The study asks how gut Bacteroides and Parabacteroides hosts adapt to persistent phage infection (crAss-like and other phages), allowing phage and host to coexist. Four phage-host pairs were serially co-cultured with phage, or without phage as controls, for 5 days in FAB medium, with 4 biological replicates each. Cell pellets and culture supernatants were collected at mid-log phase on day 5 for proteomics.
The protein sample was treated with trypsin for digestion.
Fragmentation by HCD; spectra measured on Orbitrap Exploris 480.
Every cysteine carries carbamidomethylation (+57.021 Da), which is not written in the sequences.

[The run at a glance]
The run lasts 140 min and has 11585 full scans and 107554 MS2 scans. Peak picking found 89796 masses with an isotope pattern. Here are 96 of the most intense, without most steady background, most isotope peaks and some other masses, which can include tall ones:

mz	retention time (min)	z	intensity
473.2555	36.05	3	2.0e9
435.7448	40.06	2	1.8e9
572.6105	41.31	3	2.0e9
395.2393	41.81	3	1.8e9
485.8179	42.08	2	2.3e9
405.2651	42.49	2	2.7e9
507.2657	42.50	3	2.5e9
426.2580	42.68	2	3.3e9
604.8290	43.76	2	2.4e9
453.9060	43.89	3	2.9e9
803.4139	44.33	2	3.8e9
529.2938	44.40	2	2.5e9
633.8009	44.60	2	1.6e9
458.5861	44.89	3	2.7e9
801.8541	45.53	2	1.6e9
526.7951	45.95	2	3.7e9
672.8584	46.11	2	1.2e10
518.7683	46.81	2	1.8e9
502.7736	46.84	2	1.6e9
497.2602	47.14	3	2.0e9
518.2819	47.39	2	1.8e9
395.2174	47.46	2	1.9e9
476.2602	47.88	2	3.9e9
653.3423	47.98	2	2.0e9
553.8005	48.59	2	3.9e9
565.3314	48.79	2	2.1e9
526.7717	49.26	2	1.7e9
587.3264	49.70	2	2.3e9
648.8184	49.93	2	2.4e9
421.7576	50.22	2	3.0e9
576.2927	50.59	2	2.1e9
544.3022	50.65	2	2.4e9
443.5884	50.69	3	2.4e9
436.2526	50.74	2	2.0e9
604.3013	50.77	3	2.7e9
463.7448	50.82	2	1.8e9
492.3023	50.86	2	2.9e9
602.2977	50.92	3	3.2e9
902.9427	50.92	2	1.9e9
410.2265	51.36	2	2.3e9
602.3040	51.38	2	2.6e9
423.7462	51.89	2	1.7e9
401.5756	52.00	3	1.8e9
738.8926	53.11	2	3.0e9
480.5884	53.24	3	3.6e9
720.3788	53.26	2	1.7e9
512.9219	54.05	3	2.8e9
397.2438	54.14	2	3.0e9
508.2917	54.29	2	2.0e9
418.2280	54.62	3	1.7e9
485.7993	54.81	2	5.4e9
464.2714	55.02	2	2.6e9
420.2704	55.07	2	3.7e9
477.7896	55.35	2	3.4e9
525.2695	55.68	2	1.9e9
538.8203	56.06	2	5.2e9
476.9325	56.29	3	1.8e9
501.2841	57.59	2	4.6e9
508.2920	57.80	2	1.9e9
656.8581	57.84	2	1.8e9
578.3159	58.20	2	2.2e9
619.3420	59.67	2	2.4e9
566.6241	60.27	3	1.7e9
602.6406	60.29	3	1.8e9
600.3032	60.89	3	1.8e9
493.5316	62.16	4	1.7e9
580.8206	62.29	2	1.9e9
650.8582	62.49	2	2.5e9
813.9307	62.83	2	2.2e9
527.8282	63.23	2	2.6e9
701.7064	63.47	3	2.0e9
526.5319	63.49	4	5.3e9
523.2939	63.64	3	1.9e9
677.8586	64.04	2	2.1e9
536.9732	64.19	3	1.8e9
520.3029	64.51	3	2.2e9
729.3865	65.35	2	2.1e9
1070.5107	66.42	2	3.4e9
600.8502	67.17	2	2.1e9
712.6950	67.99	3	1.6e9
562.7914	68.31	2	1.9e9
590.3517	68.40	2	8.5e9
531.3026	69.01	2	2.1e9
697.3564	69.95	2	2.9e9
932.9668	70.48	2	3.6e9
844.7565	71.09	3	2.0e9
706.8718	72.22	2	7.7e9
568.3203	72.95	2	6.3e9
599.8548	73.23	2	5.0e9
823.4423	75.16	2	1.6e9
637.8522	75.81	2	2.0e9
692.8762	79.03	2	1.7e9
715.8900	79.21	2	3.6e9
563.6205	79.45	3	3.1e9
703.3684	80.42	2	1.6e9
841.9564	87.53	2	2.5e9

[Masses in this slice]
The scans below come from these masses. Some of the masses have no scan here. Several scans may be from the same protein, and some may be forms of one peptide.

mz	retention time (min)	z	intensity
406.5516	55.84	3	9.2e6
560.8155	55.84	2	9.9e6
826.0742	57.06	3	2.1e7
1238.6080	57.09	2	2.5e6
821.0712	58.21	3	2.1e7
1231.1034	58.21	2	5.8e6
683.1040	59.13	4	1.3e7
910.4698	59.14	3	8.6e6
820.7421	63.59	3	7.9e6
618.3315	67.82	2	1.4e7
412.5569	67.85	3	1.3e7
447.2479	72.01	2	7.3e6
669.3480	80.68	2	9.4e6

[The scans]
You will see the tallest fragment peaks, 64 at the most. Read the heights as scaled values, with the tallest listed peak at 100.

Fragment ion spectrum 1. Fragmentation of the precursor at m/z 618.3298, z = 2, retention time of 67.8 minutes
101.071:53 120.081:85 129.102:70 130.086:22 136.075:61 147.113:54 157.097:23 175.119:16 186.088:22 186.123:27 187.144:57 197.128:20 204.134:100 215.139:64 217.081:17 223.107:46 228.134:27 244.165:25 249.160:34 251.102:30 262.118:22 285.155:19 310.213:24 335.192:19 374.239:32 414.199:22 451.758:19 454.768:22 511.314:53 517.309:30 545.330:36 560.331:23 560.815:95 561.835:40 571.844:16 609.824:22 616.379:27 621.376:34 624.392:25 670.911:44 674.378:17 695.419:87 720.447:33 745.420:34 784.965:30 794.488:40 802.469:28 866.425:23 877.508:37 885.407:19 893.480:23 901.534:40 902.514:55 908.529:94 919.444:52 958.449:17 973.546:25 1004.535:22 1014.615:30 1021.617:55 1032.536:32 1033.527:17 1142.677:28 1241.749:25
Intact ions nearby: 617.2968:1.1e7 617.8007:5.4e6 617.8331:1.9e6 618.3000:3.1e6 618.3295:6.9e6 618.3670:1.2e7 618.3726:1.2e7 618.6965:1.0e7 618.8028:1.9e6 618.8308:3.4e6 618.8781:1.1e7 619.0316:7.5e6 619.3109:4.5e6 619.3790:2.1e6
Rank 1: N[+0.9840]ARPAFGFGIGK (confidence 90%)
Fragment ions:
* 120.081 = imm. F
* 129.102 = y1-H2O
* 130.086 = y1-NH3
* 147.113 = y1
* 186.123 = y2-H2O
* 204.134 = y2
* 228.134 = internal GIG
* 262.118 = internal GFG
* 374.239 = y4
* 560.815 = y11++
* 893.480 = y9
* 919.444 = b9

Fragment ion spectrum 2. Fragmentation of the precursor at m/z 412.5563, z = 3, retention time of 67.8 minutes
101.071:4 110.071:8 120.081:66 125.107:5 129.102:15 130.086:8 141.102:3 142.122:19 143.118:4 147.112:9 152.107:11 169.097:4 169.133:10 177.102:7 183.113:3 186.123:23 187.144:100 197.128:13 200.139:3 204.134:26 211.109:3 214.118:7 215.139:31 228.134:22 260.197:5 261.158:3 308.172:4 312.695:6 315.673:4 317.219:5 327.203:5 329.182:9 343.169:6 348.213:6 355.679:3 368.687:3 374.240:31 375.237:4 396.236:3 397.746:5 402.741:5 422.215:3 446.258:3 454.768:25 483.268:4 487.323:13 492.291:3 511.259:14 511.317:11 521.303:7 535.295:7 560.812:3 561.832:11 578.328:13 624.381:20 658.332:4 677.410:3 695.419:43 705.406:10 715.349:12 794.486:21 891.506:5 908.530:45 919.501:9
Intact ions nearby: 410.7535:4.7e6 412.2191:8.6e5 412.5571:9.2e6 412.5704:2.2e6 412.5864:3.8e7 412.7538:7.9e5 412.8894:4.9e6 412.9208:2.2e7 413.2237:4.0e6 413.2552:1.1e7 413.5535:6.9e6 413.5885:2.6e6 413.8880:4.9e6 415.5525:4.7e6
Same neutral mass as scan 1, at another charge and at about the same time. Recurring here: that scan's y1, y2, y4 and y11++.
Rank 1: N[+0.9840]ARPAFGFGIGK (confidence 99%)
Fragment ions:
* 120.081 = imm. F
* 129.102 = y1-H2O
* 130.086 = y1-NH3
* 147.112 = y1
* 186.123 = y2-H2O
* 204.134 = y2
* 228.134 = internal GIG
* 261.158 = y5++
* 317.219 = y3
* 343.169 = b3
* 374.240 = y4
* 396.236 = internal ARPA
* 422.215 = b4-H2O
* 483.268 = a5
* 511.259 = b5
* 521.303 = y5
* 560.812 = y11++
* 578.328 = y6
* 658.332 = b6
* 715.349 = b7

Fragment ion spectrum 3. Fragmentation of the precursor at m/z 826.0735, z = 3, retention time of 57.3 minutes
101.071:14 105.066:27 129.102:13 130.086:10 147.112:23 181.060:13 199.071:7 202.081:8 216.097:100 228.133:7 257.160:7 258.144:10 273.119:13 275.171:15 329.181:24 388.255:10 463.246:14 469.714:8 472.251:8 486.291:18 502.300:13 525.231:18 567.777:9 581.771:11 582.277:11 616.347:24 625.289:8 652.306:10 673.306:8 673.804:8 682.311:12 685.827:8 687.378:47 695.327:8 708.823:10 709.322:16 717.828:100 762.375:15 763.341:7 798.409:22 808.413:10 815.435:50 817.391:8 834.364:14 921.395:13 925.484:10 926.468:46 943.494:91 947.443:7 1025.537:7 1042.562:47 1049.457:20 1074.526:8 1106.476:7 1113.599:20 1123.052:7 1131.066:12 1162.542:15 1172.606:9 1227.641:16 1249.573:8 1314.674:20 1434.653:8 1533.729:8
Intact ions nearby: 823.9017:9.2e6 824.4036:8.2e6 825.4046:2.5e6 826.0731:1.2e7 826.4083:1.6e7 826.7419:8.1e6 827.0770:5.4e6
Rank 1: SQLSDKDM[+15.9949]QLSNAVQQANNLQK (confidence 99%)
Fragment ions:
* 101.071 = imm. Q
* 129.102 = y1-H2O
* 130.086 = y1-NH3
* 147.112 = y1
* 199.071 = b2-NH3
* 202.081 = internal SN
* 216.097 = b2
* 228.133 = internal VQ
* 257.160 = y2-H2O
* 258.144 = y2-NH3
* 273.119 = internal SNA
* 275.171 = y2
* 329.181 = b3
* 388.255 = y3
* 472.251 = y8++
* 502.300 = y4
* 525.231 = b9++
* 581.771 = b10++
* 582.277 = b10++ isotope
* 625.289 = b11++
* 673.306 = b12-H2O++
* 673.804 = b12-H2O++ isotope
* 682.311 = b12++
* 687.378 = y6
* 708.823 = b13-H2O++
* 709.322 = b13-NH3++
* 717.828 = b13++
* 798.409 = y7-NH3
* 815.435 = y7
* 921.395 = b8
* 926.468 = y8-NH3
* 943.494 = y8
* 1025.537 = y9-NH3
* 1042.562 = y9
* 1049.457 = b9
* 1074.526 = y19++
* 1113.599 = y10
* 1131.066 = y20++
* 1162.542 = b10
* 1227.641 = y11
* 1249.573 = b11
* 1314.674 = y12
* 1434.653 = b13
* 1533.729 = b14

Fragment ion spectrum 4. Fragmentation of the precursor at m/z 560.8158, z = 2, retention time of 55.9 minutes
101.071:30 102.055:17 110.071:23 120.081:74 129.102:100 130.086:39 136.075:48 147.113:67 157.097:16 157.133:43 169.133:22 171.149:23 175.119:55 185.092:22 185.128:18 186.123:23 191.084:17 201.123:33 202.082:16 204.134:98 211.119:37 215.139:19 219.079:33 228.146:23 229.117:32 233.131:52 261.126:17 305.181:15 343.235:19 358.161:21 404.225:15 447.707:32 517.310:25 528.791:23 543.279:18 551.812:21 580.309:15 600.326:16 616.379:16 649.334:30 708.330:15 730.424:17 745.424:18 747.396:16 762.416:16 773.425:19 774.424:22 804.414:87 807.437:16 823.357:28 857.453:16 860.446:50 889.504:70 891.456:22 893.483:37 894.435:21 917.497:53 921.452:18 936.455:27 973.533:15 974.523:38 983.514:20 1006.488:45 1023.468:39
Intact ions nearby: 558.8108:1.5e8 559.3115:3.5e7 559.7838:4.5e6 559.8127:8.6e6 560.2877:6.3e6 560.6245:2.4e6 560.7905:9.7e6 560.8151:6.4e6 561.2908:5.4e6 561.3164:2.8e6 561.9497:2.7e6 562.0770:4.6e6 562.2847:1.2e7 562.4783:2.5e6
Relative to scan 1, the neutral mass is about 115.03 Da lighter. Recurring here: that scan's y1, y2 and y9. Moved by the same mass: scan 1's b9 to 804.414 (b8 here).
Rank 1: ARPAFGFGIGK (confidence 99%)
Fragment ions:
* 120.081 = imm. F
* 129.102 = y1-H2O
* 130.086 = y1-NH3
* 147.113 = y1
* 186.123 = y2-H2O
* 204.134 = y2
* 211.119 = b2-NH3
* 228.146 = b2
* 551.812 = precursor-H2O++
* 600.326 = b6
* 747.396 = b7
* 804.414 = b8
* 889.504 = a9
* 893.483 = y9
* 917.497 = b9
* 974.523 = b10

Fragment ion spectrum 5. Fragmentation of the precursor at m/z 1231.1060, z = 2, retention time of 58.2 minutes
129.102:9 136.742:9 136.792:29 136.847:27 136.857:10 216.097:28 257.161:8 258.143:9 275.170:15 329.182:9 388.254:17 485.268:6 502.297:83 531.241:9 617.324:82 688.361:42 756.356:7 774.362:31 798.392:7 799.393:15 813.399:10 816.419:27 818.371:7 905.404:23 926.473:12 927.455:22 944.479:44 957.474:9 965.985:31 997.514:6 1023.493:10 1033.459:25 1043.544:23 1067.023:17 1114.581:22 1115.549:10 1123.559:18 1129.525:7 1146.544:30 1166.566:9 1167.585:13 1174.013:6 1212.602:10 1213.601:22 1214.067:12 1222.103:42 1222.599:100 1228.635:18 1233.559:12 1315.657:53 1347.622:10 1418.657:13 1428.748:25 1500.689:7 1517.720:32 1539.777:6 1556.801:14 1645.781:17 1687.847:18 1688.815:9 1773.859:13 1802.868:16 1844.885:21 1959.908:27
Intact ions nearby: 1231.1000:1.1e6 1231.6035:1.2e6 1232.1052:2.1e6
Relative to scan 3, this peptide measures about 15.00 Da lighter. Shared peaks include that scan's b2, b3, y2, y3 and y4. Moved by the same mass, divided by the ion's charge: that scan's y19++ to 1067.023, y20++ to 1123.559.
Rank 1: SQLSDKDMQLSNAVQQAN[+0.9840]NLQK (confidence 99%)
Fragment ions:
* 129.102 = y1-H2O
* 216.097 = b2
* 257.161 = y2-H2O
* 258.143 = y2-NH3
* 275.170 = y2
* 329.182 = b3
* 388.254 = y3
* 485.268 = y4-NH3
* 502.297 = y4
* 531.241 = b5
* 617.324 = y5
* 688.361 = y6
* 756.356 = b7-H2O
* 774.362 = b7
* 799.393 = y7-NH3
* 816.419 = y7
* 905.404 = b8
* 927.455 = y8-NH3
* 944.479 = y8
* 957.474 = y17-NH3++
* 965.985 = y17++
* 1023.493 = y18++
* 1033.459 = b9
* 1043.544 = y9
* 1067.023 = y19++
* 1114.581 = y10
* 1123.559 = y20++
* 1129.525 = b10-NH3
* 1146.544 = b10
* 1222.103 = precursor-H2O++
* 1222.599 = precursor-NH3++
* 1228.635 = y11
* 1315.657 = y12
* 1347.622 = b12
* 1418.657 = b13
* 1428.748 = y13
* 1500.689 = b14-NH3
* 1517.720 = b14
* 1539.777 = y14-NH3
* 1556.801 = y14
* 1645.781 = b15
* 1687.847 = y15
* 1773.859 = b16
* 1802.868 = y16
* 1844.885 = b17
* 1959.908 = b18

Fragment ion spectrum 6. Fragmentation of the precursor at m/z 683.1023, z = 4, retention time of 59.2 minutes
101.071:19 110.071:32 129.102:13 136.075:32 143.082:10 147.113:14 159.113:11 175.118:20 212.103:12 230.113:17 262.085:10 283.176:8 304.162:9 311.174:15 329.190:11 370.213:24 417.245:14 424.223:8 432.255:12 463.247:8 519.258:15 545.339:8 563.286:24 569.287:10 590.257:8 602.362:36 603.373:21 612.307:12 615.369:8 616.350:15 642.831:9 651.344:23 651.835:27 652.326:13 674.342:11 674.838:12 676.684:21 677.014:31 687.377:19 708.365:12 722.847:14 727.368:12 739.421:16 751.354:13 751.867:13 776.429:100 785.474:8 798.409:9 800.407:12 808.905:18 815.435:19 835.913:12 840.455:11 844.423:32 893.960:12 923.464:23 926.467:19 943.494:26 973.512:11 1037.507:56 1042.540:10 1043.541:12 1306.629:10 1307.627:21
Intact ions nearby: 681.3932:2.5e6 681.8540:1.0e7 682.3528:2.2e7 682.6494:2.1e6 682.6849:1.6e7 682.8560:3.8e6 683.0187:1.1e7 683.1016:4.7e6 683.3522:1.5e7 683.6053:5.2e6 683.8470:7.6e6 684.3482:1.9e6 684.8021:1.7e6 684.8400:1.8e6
Against scan 3, the neutral mass is about 253.18 Da heavier. The peaks in common include that scan's y1, y6, y7 and y8. Shifted by that mass, divided by the ion's charge: that scan's b10++ to 708.365 (b12++ here), b12++ to 808.905 (b14++ here), b13++ to 844.423 (b15++ here).
Rank 1: LRSQLSDKDMQLSNAVQQANNLQK (confidence 90%)
Fragment ions:
* 101.071 = imm. Q
* 129.102 = y1-H2O
* 147.113 = y1
* 563.286 = b15+++
* 687.377 = y6
* 708.365 = b12++
* 798.409 = y7-NH3
* 808.905 = b14++
* 815.435 = y7
* 835.913 = b15-NH3++
* 844.423 = b15++
* 893.960 = b16++
* 926.467 = y8-NH3
* 943.494 = y8
* 1043.541 = b9
Probable co-eluting peptide: LLDRNDLYSSEHGIGSIR, 3+, precursor 682.35. Ions: y1 175.118, y4 432.255, y5 545.339, y6 602.362, b6 727.368, y7 739.421, b7 840.455, b11 1306.629

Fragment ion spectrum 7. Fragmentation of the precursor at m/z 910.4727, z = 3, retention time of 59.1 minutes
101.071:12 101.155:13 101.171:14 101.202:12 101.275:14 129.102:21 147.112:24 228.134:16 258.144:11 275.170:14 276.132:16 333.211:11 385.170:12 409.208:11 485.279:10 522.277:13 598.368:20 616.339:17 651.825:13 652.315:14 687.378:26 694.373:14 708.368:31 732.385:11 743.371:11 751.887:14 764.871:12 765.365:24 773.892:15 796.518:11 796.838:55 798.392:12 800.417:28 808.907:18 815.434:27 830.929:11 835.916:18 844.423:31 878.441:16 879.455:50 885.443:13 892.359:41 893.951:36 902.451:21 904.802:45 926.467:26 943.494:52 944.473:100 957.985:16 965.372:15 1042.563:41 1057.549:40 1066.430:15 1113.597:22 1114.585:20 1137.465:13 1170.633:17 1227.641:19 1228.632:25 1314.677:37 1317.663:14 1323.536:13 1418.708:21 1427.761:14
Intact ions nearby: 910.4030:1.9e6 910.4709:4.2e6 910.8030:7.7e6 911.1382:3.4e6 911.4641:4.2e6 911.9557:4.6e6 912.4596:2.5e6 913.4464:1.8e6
The same neutral mass as scan 6, at another charge and at about the same time. Recurring here: that scan's b12++, b14++, b15++, b16++, y1, y6, y7 and y8.
Rank 1: LRSQLSDKDMQLSNAVQQANNLQK (confidence 99%)
Fragment ions:
* 101.071 = imm. Q
* 129.102 = y1-H2O
* 147.112 = y1
* 228.134 = internal VQ
* 258.144 = y2-NH3
* 275.170 = y2
* 485.279 = b4
* 522.277 = b9++
* 598.368 = b5
* 616.339 = y5
* 651.825 = b11++
* 687.378 = y6
* 708.368 = b12++
* 743.371 = b13-NH3++
* 751.887 = b13++
* 800.417 = b7
* 808.907 = b14++
* 815.434 = y7
* 835.916 = b15-NH3++
* 844.423 = b15++
* 885.443 = b16-NH3++
* 893.951 = b16++
* 904.802 = precursor-NH3+++
* 926.467 = y8-NH3
* 943.494 = y8
* 957.985 = b17++
* 1042.563 = y9
* 1113.597 = y10
* 1227.641 = y11
* 1314.677 = y12
* 1427.761 = y13
Probable co-eluting peptide: FQQTM[+15.9949]ILPDNVDKEK, 2+, precursor 911.46. Ions: b2 276.132, y6 732.385, b7 878.441, y8 944.473, y9 1057.549, y10 1170.633, y11 1317.663, y12 1418.708

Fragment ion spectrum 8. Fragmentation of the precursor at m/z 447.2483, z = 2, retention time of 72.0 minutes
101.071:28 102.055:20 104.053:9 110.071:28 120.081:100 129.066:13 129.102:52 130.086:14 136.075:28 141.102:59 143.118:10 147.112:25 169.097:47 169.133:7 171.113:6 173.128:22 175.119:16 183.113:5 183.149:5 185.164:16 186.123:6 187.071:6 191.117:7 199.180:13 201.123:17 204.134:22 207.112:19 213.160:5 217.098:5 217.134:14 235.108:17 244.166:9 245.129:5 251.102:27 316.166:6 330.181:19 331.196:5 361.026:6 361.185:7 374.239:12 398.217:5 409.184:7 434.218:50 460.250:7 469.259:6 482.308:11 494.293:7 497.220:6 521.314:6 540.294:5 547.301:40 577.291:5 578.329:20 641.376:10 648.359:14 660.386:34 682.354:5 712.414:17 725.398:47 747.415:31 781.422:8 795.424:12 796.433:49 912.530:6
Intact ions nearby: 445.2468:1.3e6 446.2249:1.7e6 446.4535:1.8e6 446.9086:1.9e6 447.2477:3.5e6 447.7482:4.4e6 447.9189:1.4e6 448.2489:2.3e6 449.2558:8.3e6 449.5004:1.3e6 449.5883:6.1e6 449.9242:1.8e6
Relative to scan 1, this peptide measures about 342.16 Da lighter. The peaks in common include scan 1's y1, y2 and y4.
Rank 1: PAFGFGIGK (confidence 99%)
Fragment ions:
* 120.081 = imm. F
* 129.102 = y1-H2O
* 130.086 = y1-NH3
* 141.102 = a2
* 147.112 = y1
* 169.097 = b2
* 186.123 = y2-H2O
* 204.134 = y2
* 316.166 = b3
* 374.239 = y4
* 409.184 = internal FGFG
* 578.329 = y6
* 725.398 = y7
* 796.433 = y8

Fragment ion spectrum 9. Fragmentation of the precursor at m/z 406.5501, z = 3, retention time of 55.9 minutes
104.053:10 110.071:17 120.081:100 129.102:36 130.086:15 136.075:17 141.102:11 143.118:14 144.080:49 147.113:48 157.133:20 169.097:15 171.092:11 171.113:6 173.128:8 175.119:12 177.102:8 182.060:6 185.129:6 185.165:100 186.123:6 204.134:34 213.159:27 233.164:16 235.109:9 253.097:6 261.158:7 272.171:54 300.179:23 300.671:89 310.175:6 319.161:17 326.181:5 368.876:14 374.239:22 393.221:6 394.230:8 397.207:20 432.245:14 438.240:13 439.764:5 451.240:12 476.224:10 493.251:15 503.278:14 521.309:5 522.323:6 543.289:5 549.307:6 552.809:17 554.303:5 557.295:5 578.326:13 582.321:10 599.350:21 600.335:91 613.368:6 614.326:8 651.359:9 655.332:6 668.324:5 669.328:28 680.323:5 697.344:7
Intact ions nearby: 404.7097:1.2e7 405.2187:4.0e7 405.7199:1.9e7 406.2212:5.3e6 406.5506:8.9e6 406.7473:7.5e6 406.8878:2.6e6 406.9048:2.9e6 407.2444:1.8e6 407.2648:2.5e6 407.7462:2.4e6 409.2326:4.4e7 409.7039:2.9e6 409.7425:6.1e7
Against scan 1, the neutral mass is about 18.02 Da lighter. The peaks in common include scan 1's y1, y2 and y4.
Rank 1: N[-17.0265]ARPAFGFGIGK (confidence 70%)
Fragment ions:
* 120.081 = imm. F
* 129.102 = y1-H2O
* 130.086 = y1-NH3
* 147.113 = y1
* 186.123 = y2-H2O
* 204.134 = y2
* 261.158 = y5++
* 374.239 = y4
* 476.224 = b5-NH3
* 493.251 = b5
* 521.309 = y5
* 578.326 = y6
* 697.344 = b7

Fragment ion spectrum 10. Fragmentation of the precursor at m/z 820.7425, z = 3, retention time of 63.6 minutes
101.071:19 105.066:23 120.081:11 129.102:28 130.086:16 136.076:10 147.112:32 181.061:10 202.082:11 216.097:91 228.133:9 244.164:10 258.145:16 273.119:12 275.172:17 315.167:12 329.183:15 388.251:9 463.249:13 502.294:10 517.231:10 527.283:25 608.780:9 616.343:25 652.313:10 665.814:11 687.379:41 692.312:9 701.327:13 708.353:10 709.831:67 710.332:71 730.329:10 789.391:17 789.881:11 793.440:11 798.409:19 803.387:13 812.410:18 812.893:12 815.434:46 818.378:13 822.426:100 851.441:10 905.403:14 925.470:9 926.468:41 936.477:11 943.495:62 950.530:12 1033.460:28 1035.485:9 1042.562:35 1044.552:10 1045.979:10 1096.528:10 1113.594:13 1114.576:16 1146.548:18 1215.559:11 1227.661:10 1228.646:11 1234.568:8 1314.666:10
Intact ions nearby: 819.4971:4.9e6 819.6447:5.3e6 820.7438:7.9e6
Compared with scan 5, this peptide measures about 0.99 Da lighter. Recurring here: that scan's b2, b3, b8, b9, b10, y2, y3 and y4. Shifted by that mass: scan 5's y5 to 616.343, y6 to 687.379, y7 to 815.434, y8 to 943.495, y9 to 1042.562.
Rank 1: SQLSDKDMQLSNAVQQANNLQK (confidence 99%)
Fragment ions:
* 101.071 = imm. Q
* 129.102 = y1-H2O
* 130.086 = y1-NH3
* 147.112 = y1
* 202.082 = internal SN
* 216.097 = b2
* 228.133 = internal VQ
* 258.145 = y2-NH3
* 273.119 = internal SNA
* 275.172 = y2
* 315.167 = internal LSN
* 329.183 = b3
* 388.251 = y3
* 502.294 = y4
* 517.231 = b9++
* 608.780 = b11-NH3++
* 616.343 = y5
* 687.379 = y6
* 701.327 = b13-NH3++
* 709.831 = b13++
* 710.332 = b13++ isotope
* 798.409 = y7-NH3
* 815.434 = y7
* 905.403 = b8
* 926.468 = y8-NH3
* 943.495 = y8
* 1033.460 = b9
* 1042.562 = y9
* 1113.594 = y10
* 1146.548 = b10
* 1215.559 = b11-H2O
* 1227.661 = y11
* 1314.666 = y12

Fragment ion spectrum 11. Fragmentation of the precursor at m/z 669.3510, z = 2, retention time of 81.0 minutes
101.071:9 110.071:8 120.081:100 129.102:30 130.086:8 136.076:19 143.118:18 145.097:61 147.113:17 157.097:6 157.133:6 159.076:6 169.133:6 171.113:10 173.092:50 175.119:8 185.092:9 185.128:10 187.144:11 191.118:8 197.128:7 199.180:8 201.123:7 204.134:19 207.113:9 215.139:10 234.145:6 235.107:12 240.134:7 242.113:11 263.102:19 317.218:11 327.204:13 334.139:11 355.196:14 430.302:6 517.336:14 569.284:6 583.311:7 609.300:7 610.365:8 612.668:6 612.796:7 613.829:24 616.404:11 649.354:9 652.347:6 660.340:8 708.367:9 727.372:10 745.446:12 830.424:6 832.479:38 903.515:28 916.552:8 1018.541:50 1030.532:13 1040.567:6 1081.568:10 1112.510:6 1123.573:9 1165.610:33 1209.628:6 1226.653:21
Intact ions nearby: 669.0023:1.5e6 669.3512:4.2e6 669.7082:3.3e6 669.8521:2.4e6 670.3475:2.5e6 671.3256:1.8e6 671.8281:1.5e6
Rank 1: TAFDASEVSLLGK (confidence 95%)
Fragment ions:
* 120.081 = imm. F
* 129.102 = y1-H2O
* 130.086 = y1-NH3
* 143.118 = internal LG-CO
* 145.097 = a2
* 147.113 = y1
* 159.076 = internal AS
* 171.113 = internal LG
* 173.092 = b2
* 201.123 = internal SL
* 204.134 = y2
* 235.107 = internal FD-CO
* 263.102 = internal FD
* 317.218 = y3
* 334.139 = internal AFD
* 430.302 = y4
* 517.336 = y5
* 583.311 = y11++
* 616.404 = y6
* 660.340 = precursor-H2O++
* 745.446 = y7
* 832.479 = y8
* 903.515 = y9
* 1018.541 = y10
* 1165.610 = y11

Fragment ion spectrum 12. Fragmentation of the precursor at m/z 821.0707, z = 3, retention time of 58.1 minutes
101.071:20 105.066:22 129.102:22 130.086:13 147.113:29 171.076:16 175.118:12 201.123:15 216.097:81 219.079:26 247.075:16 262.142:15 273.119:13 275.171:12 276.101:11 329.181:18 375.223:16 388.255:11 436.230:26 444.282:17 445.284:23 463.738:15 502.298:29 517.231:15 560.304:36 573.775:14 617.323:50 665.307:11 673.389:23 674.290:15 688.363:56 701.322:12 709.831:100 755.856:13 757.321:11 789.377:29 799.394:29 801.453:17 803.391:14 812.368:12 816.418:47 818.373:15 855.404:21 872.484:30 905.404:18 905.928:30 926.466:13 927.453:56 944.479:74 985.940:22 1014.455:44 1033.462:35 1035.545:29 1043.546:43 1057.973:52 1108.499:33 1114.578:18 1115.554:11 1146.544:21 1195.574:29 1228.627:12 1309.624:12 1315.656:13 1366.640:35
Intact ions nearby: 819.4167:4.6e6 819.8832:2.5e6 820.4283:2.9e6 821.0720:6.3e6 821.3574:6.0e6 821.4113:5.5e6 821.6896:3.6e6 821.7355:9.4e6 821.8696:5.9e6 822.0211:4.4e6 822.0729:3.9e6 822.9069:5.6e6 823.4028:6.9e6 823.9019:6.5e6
The same neutral mass as scan 5, at another charge and at about the same time. Shared peaks include scan 5's y5, y6, y7, y8, y9, y10, y11 and y12.
Rank 1: SQLSDKDMQLSNAVQQAN[+0.9840]NLQK (confidence 95%); SQLSDKDMQLSNAVQQANN[+0.9840]LQK (confidence 5%)
Fragment ions, assuming the first:
* 101.071 = imm. Q
* 129.102 = y1-H2O
* 130.086 = y1-NH3
* 147.113 = y1
* 201.123 = internal LS
* 216.097 = b2
* 219.079 = internal DM-CO
* 247.075 = internal DM
* 273.119 = internal SNA
* 275.171 = y2
* 329.181 = b3
* 388.255 = y3
* 502.298 = y4
* 517.231 = b9++
* 573.775 = b10++
* 617.323 = y5
* 665.307 = b12-H2O++
* 688.363 = y6
* 701.322 = b13-NH3++
* 709.831 = b13++
* 799.394 = y7-NH3
* 816.418 = y7
* 905.404 = b8
* 927.453 = y8-NH3
* 944.479 = y8
* 1033.462 = b9
* 1043.546 = y9
* 1114.578 = y10
* 1146.544 = b10
* 1228.627 = y11
* 1315.656 = y12

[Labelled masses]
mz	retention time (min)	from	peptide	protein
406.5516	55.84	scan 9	N[-17.0265]ARPAFGFGIGK (uncertain)	OmpA family protein (A0A3E4KXJ6), if the peptide is right
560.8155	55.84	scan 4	ARPAFGFGIGK	OmpA family protein (A0A3E4KXJ6)
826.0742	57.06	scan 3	SQLSDKDM[+15.9949]QLSNAVQQANNLQK	OmpA family protein (A0A3E4KXJ6)
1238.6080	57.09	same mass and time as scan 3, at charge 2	SQLSDKDM[+15.9949]QLSNAVQQANNLQK	OmpA family protein (A0A3E4KXJ6)
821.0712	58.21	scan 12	SQLSDKDMQLSNAVQQAN[+0.9840]NLQK (site uncertain)	OmpA family protein (A0A3E4KXJ6)
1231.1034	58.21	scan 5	SQLSDKDMQLSNAVQQAN[+0.9840]NLQK	OmpA family protein (A0A3E4KXJ6)
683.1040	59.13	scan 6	LRSQLSDKDMQLSNAVQQANNLQK	OmpA family protein (A0A3E4KXJ6)
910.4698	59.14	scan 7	LRSQLSDKDMQLSNAVQQANNLQK	OmpA family protein (A0A3E4KXJ6)
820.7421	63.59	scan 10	SQLSDKDMQLSNAVQQANNLQK	OmpA family protein (A0A3E4KXJ6)
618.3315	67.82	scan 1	N[+0.9840]ARPAFGFGIGK	OmpA family protein (A0A3E4KXJ6)
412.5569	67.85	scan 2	N[+0.9840]ARPAFGFGIGK	OmpA family protein (A0A3E4KXJ6)
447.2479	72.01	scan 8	PAFGFGIGK	OmpA family protein (A0A3E4KXJ6)
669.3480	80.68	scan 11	TAFDASEVSLLGK	OmpA family protein (A0A3E4KXJ6)

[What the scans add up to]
- Scans 1, 2, 3, 4, 5, 6, 7, 8, 10, 11 and 12: 6 peptides of OmpA family protein (DWX27_03690, A0A3E4KXJ6, Bacteroides intestinalis). These scans cover residues 55-66, 89-101 and 230-253 of its 380 residues. Scan 9 may belong here too.